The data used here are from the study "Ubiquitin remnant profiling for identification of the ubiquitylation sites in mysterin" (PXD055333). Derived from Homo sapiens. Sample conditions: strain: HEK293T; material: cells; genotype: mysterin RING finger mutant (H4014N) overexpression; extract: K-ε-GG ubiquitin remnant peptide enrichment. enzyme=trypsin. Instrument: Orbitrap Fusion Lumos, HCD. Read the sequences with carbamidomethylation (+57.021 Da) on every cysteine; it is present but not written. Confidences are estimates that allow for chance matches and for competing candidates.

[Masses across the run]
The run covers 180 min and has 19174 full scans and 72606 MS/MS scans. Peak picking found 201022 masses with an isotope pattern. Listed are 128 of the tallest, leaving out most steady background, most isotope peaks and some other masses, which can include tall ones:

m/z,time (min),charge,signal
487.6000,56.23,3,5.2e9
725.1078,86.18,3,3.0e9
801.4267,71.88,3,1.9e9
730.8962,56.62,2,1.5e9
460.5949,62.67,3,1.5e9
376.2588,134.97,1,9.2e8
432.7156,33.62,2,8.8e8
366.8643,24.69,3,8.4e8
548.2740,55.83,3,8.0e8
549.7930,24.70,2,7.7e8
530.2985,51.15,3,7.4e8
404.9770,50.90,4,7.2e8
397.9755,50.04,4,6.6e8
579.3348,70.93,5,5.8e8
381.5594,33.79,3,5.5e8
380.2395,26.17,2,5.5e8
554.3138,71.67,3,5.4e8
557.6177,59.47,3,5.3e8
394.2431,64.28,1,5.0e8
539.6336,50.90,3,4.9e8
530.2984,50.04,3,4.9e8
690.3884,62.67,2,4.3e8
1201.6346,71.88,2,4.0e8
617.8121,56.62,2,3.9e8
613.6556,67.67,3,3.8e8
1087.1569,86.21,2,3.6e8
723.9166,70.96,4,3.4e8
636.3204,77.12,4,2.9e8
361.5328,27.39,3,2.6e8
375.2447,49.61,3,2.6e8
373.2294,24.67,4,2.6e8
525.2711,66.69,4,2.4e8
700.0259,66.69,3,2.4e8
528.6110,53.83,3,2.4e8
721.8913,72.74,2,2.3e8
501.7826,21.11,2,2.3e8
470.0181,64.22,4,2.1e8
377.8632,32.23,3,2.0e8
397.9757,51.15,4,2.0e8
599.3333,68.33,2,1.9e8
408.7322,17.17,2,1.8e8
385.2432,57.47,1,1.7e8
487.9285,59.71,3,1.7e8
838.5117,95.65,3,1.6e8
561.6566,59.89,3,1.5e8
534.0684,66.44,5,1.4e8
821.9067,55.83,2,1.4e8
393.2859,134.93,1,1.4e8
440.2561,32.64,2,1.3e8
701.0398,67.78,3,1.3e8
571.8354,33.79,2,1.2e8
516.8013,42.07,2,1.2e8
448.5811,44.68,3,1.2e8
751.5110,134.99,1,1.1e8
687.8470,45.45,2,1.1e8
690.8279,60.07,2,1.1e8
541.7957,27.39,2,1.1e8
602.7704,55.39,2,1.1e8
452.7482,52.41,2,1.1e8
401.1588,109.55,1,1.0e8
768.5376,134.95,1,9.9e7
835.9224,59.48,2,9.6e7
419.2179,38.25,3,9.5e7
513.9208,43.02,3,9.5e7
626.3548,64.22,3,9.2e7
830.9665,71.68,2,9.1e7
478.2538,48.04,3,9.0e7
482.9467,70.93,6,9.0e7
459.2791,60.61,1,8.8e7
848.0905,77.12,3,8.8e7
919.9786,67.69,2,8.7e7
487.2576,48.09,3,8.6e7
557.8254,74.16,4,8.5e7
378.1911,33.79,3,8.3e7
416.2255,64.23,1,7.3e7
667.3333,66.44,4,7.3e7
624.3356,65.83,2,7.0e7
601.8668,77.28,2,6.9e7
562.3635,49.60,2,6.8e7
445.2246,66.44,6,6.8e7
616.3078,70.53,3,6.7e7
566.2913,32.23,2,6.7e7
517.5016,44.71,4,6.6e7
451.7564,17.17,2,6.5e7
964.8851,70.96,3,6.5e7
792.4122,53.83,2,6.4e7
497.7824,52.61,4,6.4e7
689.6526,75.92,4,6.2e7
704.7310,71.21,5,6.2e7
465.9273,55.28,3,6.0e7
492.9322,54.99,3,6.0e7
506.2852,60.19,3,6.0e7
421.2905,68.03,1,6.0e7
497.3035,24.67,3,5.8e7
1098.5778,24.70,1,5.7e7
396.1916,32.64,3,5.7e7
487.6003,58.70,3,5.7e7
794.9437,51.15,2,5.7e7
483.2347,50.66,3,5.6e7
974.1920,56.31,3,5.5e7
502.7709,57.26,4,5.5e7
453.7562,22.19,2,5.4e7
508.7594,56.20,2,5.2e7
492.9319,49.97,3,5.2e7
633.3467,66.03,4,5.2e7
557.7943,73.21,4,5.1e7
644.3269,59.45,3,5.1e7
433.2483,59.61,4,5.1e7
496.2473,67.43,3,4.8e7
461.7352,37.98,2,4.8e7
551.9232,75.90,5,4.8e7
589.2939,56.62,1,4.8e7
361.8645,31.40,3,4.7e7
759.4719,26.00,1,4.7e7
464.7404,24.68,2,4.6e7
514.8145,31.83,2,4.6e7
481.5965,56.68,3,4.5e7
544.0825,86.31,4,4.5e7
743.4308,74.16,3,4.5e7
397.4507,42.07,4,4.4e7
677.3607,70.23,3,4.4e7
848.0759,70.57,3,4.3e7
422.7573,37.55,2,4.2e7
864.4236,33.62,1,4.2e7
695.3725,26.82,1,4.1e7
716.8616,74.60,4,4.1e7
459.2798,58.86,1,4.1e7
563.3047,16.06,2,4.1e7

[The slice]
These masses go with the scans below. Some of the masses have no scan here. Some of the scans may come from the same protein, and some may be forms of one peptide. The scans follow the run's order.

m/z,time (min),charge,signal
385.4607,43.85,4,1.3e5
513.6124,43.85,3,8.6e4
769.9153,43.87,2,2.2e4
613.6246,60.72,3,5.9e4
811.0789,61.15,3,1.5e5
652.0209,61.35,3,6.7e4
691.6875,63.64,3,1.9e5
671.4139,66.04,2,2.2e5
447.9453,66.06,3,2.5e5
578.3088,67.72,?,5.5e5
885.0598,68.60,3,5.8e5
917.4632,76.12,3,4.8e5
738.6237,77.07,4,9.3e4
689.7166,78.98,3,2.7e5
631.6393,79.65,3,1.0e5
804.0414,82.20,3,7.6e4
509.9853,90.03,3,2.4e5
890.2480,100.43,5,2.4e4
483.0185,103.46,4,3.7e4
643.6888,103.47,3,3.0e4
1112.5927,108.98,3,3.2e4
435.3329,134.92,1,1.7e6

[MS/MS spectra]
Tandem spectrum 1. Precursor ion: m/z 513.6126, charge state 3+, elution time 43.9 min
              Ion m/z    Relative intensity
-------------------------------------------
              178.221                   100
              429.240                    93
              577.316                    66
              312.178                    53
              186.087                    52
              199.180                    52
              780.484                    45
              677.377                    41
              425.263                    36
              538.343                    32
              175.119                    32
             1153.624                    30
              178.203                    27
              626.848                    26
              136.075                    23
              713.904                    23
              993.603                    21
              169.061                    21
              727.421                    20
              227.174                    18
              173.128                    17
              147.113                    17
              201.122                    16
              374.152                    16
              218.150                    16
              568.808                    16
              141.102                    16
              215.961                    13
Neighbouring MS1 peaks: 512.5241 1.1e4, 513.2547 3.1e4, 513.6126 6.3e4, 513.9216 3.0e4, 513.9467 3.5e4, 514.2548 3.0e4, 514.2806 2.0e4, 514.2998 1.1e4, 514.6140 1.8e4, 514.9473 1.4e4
Match: GQTVCNVK[GG]LLHR [secure]
Source protein: Nuclear pore complex protein Nup205 (NUP205, Q92621)
Peak labels: b_2-17 = 169.061; internal TV-28 = 173.128; y_1 = 175.119; b_2 = 186.087; internal LL-28 = 199.180; internal TV = 201.122; internal LL = 227.174; y_2 = 312.178; internal VCN = 374.152; y_3 = 425.263; y_4 = 538.343; y_8-17(2+) = 568.808; y_8(2+) = 577.316; y_9(2+) = 626.848; y_10(2+) = 677.377; y_5 = 780.484; y_7 = 993.603; y_8 = 1153.624

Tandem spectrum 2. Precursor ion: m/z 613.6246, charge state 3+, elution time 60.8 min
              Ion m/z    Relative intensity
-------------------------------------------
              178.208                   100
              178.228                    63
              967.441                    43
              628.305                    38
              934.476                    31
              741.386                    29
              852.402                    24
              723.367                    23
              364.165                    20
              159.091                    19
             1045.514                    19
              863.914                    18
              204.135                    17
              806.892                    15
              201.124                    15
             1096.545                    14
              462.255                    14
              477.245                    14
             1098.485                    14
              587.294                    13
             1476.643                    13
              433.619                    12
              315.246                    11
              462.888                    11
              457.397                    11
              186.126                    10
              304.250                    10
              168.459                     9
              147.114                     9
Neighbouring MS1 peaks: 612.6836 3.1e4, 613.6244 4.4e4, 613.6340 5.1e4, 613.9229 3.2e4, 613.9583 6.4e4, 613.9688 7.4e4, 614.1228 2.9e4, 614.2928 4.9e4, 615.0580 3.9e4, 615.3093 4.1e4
Match: K[GG]QQELMDENFDLSK [secure]
Source protein: Calcium-binding and coiled-coil domain-containing protein 2 (CALCOCO2, Q13137)
Peak labels: y_1 = 147.114; y_4 = 462.255; b_4 = 628.305; y_6 = 723.367; b_5 = 741.386; y_7 = 852.402; y_8 = 967.441; y_9 = 1098.485

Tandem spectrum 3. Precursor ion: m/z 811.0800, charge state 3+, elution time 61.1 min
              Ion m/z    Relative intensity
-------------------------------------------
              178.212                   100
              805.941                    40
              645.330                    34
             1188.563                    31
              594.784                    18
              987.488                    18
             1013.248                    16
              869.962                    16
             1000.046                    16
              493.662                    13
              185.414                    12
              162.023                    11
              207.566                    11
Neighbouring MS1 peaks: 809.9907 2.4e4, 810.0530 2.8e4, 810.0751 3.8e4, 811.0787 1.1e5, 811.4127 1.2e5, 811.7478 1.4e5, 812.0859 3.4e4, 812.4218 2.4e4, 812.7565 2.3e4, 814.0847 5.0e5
Match: AKPDFK[GG]ELTVSNNDINEAGVR [outside chance]; AK[GG]PDFKELTVSNNDINEAGVR [outside chance]
Source protein: Ribonuclease inhibitor (RNH1, P13489), if the peptide is right
Peak labels under the best match: y_11(2+) = 594.784; y_6 = 645.330; y_9 = 987.488; y_11 = 1188.563

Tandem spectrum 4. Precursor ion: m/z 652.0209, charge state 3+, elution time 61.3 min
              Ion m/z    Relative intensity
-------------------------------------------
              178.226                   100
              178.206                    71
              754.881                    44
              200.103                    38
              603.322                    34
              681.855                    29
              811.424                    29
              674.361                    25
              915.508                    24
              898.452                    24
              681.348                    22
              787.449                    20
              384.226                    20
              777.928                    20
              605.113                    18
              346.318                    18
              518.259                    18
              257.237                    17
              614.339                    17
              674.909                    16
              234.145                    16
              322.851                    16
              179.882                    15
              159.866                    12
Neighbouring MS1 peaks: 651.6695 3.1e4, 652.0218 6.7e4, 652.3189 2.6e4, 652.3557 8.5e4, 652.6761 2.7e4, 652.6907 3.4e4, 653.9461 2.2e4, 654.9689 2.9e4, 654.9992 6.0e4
Match: SAK[GG]HRPEDVVQFLVSK [probable]
Source protein: HCLS1-binding protein 3 (HS1BP3, Q53T59)
Peak labels: y_2 = 234.145; b_11(2+) = 681.348; b_11(2+) iso1 = 681.855; b_12(2+) = 754.881; b_13(2+) = 811.424

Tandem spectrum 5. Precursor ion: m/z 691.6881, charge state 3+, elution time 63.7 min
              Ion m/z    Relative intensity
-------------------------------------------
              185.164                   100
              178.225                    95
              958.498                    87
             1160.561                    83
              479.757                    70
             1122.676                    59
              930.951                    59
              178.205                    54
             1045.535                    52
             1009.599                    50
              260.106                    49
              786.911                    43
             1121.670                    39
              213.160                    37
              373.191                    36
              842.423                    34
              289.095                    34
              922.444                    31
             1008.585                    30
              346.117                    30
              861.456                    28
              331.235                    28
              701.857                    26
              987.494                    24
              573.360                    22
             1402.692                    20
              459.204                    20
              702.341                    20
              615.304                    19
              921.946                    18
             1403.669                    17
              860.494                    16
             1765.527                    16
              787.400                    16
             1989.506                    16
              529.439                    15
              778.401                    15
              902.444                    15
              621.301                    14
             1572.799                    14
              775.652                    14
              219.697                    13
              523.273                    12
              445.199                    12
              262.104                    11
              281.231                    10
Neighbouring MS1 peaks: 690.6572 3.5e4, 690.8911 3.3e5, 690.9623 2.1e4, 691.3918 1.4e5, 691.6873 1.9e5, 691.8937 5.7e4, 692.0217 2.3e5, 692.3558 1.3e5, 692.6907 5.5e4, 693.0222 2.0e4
Match: VLCQGLK[GG]DSPCQLEALK [secure]
Source protein: Ribonuclease inhibitor (RNH1, P13489)
Peak labels: a_2 = 185.164; b_2 = 213.160; internal CQ = 289.095; y_3 = 331.235; internal CQG = 346.117; b_3 = 373.191; internal LCQG = 459.204; y_8(2+) = 479.757; y_9(2+) = 523.273; y_5 = 573.360; y_11(2+) = 701.857; y_13-17(2+) = 778.401; y_13(2+) = 786.911; y_14-17(2+) = 842.423; y_7 = 861.456; y_15-18(2+) = 921.946; y_15-17(2+) = 922.444; y_15(2+) = 930.951; y_8 = 958.498; y_16(2+) = 987.494; y_9 = 1045.535; y_10 = 1160.561; y_11 = 1402.692; y_13 = 1572.799

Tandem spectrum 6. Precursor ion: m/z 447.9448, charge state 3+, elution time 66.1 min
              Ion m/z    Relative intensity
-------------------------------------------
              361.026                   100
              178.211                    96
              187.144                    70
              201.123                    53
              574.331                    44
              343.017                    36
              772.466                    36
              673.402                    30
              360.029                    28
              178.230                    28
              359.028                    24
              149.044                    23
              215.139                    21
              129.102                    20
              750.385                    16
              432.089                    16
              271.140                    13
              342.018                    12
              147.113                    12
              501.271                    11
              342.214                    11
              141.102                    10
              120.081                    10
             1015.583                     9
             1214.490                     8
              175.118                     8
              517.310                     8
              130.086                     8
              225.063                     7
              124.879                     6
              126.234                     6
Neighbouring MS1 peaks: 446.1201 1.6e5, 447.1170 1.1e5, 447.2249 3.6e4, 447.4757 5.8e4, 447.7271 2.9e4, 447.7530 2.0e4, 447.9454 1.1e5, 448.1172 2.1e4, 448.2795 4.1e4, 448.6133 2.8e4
Match: TLLK[GG]VVGQLTR [secure]
Source protein: PRKC apoptosis WT1 regulator protein (PAWR, Q96IZ0)
Peak labels: y_1 = 175.118; a_2 = 187.144; b_2 = 215.139; y_4 = 517.310; y_5 = 574.331; y_6 = 673.402; y_7 = 772.466

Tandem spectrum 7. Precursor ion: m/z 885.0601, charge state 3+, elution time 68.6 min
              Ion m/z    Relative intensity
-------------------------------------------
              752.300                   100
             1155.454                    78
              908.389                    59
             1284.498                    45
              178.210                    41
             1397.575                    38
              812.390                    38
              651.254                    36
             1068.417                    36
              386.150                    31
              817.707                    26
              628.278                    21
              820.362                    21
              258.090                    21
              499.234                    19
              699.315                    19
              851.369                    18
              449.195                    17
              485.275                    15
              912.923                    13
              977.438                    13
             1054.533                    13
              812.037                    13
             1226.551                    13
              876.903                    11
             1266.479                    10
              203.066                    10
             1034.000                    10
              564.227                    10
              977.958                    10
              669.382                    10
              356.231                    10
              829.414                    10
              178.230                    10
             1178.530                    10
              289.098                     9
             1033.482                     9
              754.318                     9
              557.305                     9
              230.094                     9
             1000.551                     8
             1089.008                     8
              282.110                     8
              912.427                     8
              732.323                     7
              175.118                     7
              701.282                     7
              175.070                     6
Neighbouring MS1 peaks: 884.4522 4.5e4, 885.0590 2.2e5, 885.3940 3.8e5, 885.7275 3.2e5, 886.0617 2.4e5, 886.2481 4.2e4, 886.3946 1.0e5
Match: DSPCQLEALK[GG]LESCGVTSDNCR [secure]
Source protein: Ribonuclease inhibitor (RNH1, P13489)
Peak labels: a_2 = 175.070; y_1 = 175.118; b_2 = 203.066; internal PC-28 = 230.094; internal PC = 258.090; b_3-18 = 282.110; internal CQ = 289.098; internal LK[GG] = 356.231; internal PCQ = 386.150; y_3 = 449.195; internal K[GG]LE = 485.275; internal PCQL = 499.234; y_4 = 564.227; internal PCQLE = 628.278; y_5 = 651.254; internal PCQLEA = 699.315; b_6 = 701.282; y_6 = 752.300; y_20(3+) = 817.707; y_13(2+) = 820.362; y_7 = 851.369; y_14(2+) = 876.903; y_8 = 908.389; y_15(2+) = 912.427; y_15(2+) iso1 = 912.923; y_17(2+) = 1033.482; y_9 = 1068.417; y_18-17(2+) = 1089.008; y_10 = 1155.454; y_11-18 = 1266.479; y_11 = 1284.498; y_12 = 1397.575

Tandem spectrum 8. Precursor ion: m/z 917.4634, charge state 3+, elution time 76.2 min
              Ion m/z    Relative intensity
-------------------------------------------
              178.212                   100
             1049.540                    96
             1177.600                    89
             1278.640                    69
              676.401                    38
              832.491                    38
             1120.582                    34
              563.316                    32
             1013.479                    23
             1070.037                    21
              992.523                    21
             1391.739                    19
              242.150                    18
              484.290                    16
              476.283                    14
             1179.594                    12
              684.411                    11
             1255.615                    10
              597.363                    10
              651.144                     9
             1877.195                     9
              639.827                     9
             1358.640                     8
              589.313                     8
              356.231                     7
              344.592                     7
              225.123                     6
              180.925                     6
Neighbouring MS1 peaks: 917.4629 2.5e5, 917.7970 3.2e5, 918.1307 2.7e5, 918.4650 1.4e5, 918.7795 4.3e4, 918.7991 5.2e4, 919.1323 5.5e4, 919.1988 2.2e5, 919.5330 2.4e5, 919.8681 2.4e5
Match: IQK[GG]LSLQNCCLTGAGCGVLSSTLR [secure]
Source protein: Ribonuclease inhibitor (RNH1, P13489)
Peak labels: b_2-17 = 225.123; b_2 = 242.150; internal K[GG]L = 356.231; y_4 = 476.283; b_3 = 484.290; y_5 = 563.316; y_12(2+) = 589.313; y_13(2+) = 639.827; y_6 = 676.401; b_5 = 684.411; y_8 = 832.491; y_9 = 992.523; y_10 = 1049.540; y_11 = 1120.582; y_12 = 1177.600; y_13 = 1278.640; y_14 = 1391.739

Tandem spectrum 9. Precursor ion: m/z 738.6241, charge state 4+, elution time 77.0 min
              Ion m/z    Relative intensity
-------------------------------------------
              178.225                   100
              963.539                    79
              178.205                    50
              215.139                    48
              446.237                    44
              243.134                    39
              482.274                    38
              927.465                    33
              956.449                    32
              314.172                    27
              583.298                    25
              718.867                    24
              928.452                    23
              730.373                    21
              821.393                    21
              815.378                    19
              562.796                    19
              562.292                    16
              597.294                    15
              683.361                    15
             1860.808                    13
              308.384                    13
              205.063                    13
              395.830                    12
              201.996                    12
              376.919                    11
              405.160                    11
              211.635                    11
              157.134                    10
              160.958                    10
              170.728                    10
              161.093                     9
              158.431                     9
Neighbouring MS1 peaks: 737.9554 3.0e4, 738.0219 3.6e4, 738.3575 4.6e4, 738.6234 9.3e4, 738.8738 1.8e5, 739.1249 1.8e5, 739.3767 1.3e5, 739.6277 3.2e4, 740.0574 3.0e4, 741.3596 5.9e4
Match: ELALGSNK[GG]LGDVGM[Oxidation]AELCPGLLHPSSR [probable]
Source protein: Ribonuclease inhibitor (RNH1, P13489)
Peak labels: internal GM[Oxidation] = 205.063; a_2 = 215.139; b_2 = 243.134; b_3 = 314.172; y_4 = 446.237; y_9(2+) = 482.274; y_10(2+) = 562.292; y_10(2+) iso1 = 562.796; y_5 = 583.298; y_12(2+) = 683.361; y_13(2+) = 718.867; y_18(2+) = 956.449; y_9 = 963.539

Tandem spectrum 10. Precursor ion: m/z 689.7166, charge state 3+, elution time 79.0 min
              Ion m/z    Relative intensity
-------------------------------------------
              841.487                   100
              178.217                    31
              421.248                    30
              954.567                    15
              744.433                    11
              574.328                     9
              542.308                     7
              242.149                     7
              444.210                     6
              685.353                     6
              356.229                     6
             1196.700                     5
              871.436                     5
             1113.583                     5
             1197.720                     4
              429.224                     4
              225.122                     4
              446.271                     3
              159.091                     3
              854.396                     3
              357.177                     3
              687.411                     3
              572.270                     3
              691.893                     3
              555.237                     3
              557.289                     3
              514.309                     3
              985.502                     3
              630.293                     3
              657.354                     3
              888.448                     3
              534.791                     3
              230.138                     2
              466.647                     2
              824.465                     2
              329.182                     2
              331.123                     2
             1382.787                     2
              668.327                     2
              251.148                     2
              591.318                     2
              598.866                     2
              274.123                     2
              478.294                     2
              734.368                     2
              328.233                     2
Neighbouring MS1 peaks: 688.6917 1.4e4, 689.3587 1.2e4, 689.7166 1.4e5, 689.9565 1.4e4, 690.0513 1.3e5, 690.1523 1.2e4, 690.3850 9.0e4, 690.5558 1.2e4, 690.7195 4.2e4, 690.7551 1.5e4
Match: LQDSQLWK[GG]LPGLQATVR [secure]
Source protein: Nuclear pore complex protein Nup205 (NUP205, Q92621)
Peak labels: immonium W = 159.091; b_2-17 = 225.122; b_2 = 242.149; internal K[GG]L-28 = 328.233; a_3 = 329.182; internal QDS = 331.123; internal K[GG]L = 356.229; b_3 = 357.177; y_8(2+) = 421.248; internal WK[GG] = 429.224; b_4 = 444.210; y_4 = 446.271; internal LWK[GG] = 542.308; b_5-17 = 555.237; b_8(2+) = 557.289; b_5 = 572.270; y_5 = 574.328; y_10(2+) = 598.866; a_6 = 657.354; b_6-17 = 668.327; b_6 = 685.353; y_6 = 687.411; y_11(2+) = 691.893; y_7 = 744.433; y_8-17 = 824.465; y_8 = 841.487; b_7-17 = 854.396; b_7 = 871.436; y_9 = 954.567; b_8 = 1113.583; y_10 = 1196.700; y_11 = 1382.787

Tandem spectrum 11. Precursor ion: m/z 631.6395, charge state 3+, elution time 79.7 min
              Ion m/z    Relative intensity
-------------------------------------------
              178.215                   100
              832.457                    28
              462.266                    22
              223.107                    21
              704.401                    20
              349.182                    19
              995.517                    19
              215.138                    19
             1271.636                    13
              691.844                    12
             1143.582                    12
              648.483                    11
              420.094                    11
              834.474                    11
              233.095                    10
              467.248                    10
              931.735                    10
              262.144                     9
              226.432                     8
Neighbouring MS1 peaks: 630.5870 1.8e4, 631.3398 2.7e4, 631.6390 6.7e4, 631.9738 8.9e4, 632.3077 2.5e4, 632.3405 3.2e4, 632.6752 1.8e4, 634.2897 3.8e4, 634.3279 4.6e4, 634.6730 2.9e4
Match: YSEIEEFYQK[GG]LSSR [probable]
Source protein: HCLS1-binding protein 3 (HS1BP3, Q53T59)
Peak labels: a_2 = 223.107; b_2-18 = 233.095; y_3 = 349.182; y_4 = 462.266; y_10-18(2+) = 691.844; y_5 = 704.401; y_6 = 832.457; y_7 = 995.517; y_9 = 1271.636

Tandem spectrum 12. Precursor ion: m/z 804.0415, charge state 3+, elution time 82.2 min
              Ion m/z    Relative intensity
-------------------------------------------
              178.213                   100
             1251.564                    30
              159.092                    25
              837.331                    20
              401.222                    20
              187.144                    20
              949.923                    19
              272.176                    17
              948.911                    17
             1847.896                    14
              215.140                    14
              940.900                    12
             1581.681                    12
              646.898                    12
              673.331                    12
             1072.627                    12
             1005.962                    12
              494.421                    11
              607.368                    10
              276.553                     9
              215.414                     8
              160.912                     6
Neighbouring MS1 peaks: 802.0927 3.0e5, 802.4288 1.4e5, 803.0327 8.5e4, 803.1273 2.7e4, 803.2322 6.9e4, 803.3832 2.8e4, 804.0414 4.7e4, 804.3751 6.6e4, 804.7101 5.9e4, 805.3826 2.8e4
Match: TLWIWECGITAK[GG]GCGDLCR [probable]
Source protein: Ribonuclease inhibitor (RNH1, P13489)
Peak labels: immonium W = 159.092; a_2 = 187.144; b_2 = 215.140; b_3 = 401.222; y_7 = 837.331; y_15(2+) = 948.911; y_10 = 1251.564; y_13 = 1581.681

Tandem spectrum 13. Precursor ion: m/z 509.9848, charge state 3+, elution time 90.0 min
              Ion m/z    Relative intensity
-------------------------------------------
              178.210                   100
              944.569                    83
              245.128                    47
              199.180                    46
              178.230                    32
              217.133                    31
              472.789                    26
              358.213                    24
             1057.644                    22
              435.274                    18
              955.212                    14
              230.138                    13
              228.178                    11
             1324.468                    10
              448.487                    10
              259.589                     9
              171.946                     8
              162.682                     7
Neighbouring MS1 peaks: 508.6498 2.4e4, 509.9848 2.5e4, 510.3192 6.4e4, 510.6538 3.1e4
Match: IIPFLPGK[GG]ILFR [probable]
Source protein: SH3 and PX domain-containing protein 2B (SH3PXD2B, A1X283) (or a close relative)
Peak labels: a_2 = 199.180; internal IPF = 358.213; y_3 = 435.274; y_7(2+) = 472.789; y_7 = 944.569; y_8 = 1057.644

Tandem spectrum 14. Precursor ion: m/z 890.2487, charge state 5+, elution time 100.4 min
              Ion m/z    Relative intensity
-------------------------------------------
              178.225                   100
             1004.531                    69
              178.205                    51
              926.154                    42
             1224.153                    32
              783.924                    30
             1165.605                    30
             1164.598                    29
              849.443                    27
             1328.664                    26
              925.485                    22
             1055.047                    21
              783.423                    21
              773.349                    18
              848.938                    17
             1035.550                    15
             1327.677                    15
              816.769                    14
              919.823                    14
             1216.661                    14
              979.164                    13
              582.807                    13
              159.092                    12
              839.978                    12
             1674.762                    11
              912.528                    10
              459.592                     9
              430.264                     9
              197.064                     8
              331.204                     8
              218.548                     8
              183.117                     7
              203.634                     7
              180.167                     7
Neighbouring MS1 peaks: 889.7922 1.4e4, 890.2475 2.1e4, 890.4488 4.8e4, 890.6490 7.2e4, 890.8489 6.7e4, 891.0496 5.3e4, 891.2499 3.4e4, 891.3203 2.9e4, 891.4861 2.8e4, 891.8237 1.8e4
Match: NPFHLELALEYWCPTEPLQTPTIMGSYLGVAHQRPPQR [uncertain]
Source protein: Nuclear pore complex protein Nup205 (NUP205, Q92621), if the peptide is right
Peak labels: immonium W = 159.092; b_10(2+) = 582.807; y_14(2+) = 783.423; y_14(2+) iso1 = 783.924; y_15(2+) = 848.938; y_15(2+) iso1 = 849.443; y_25(3+) = 925.485; y_18(2+) = 1004.531; b_9 = 1035.550; y_19(2+) = 1055.047; b_10 = 1164.598; b_10 iso1 = 1165.605; y_22(2+) = 1224.153; b_11 = 1327.677

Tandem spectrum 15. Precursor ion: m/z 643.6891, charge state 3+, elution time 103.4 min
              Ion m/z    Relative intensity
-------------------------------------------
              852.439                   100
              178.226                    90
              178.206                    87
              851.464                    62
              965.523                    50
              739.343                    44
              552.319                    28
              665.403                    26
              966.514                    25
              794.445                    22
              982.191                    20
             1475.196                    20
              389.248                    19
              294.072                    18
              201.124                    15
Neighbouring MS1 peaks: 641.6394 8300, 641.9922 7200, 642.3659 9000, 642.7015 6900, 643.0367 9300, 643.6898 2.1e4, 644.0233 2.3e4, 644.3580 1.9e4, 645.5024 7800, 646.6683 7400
Match: DLEHLMLLIGELYK[GG]K [probable]
Source protein: Nuclear pore complex protein Nup205 (NUP205, Q92621)
Peak labels: a_2 = 201.124; y_2 = 389.248; y_3 = 552.319; y_4 = 665.403; b_6 = 739.343; y_5 = 794.445; y_6 = 851.464; b_7 = 852.439; b_8 = 965.523

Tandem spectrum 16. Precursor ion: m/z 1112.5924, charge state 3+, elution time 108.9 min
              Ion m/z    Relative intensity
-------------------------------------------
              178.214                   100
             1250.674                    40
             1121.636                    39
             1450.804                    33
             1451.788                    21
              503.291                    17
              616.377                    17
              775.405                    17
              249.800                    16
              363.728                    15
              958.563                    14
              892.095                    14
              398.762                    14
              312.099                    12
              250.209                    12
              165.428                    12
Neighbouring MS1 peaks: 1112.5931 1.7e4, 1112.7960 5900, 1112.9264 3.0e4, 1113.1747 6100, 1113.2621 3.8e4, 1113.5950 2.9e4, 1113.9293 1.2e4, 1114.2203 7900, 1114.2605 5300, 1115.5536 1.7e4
Match: TLAAFGK[GG]SPEIAASLWQSLEYTQILQTVR [uncertain]
Source protein: Nuclear pore complex protein Nup205 (NUP205, Q92621), if the peptide is right
Peak labels: y_4 = 503.291; y_5 = 616.377; y_8 = 958.563; y_9 = 1121.636; y_10 = 1250.674; y_12 = 1450.804

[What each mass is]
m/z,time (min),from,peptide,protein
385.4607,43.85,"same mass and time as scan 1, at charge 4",GQTVCNVK[GG]LLHR,NUP205
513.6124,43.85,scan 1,GQTVCNVK[GG]LLHR,NUP205
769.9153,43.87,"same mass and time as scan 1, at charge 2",GQTVCNVK[GG]LLHR,NUP205
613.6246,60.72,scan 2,K[GG]QQELMDENFDLSK,CALCOCO2
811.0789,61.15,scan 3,AKPDFK[GG]ELTVSNNDINEAGVR (only a guess),"RNH1, if the peptide is right"
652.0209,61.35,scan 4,SAK[GG]HRPEDVVQFLVSK,HS1BP3
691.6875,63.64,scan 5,VLCQGLK[GG]DSPCQLEALK,RNH1
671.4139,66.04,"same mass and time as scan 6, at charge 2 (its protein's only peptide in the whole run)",TLLK[GG]VVGQLTR,PAWR (rests on one peptide)
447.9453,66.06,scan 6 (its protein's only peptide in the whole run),TLLK[GG]VVGQLTR,PAWR (rests on one peptide)
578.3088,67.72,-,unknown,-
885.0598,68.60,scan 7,DSPCQLEALK[GG]LESCGVTSDNCR,RNH1
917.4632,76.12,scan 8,IQK[GG]LSLQNCCLTGAGCGVLSSTLR,RNH1
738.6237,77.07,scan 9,ELALGSNK[GG]LGDVGM[Oxidation]AELCPGLLHPSSR,RNH1
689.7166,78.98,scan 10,LQDSQLWK[GG]LPGLQATVR,NUP205
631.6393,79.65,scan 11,YSEIEEFYQK[GG]LSSR,HS1BP3
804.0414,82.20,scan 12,TLWIWECGITAK[GG]GCGDLCR,RNH1
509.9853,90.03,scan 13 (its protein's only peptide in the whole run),IIPFLPGK[GG]ILFR,SH3PXD2B (or a close relative) (rests on one peptide)
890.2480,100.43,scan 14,NPFHLELALEYWCPTEPLQTPTIMGSYLGVAHQRPPQR (uncertain),"NUP205, if the peptide is right"
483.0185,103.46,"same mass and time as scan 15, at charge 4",DLEHLMLLIGELYK[GG]K,NUP205
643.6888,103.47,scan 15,DLEHLMLLIGELYK[GG]K,NUP205
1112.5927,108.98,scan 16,TLAAFGK[GG]SPEIAASLWQSLEYTQILQTVR (uncertain),"NUP205, if the peptide is right"
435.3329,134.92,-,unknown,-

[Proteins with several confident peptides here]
- Scans 1, 10 and 15: 3 peptides of Nuclear pore complex protein Nup205 (NUP205, Q92621). These scans cover residues 314-330, 438-452 and 1223-1234 of its 2012 residues. Scans 14 and 16 may belong here too.
- Scans 4 and 11: 2 peptides of HCLS1-binding protein 3 (HS1BP3, Q53T59). These scans cover residues 54-69 and 71-84 of its 392 residues.
- Scans 5, 7, 8, 9 and 12: 5 peptides of Ribonuclease inhibitor (RNH1, P13489). These scans cover residues 87-110, 189-217, 231-257 and 260-278 of its 461 residues. Scan 3 may belong here too.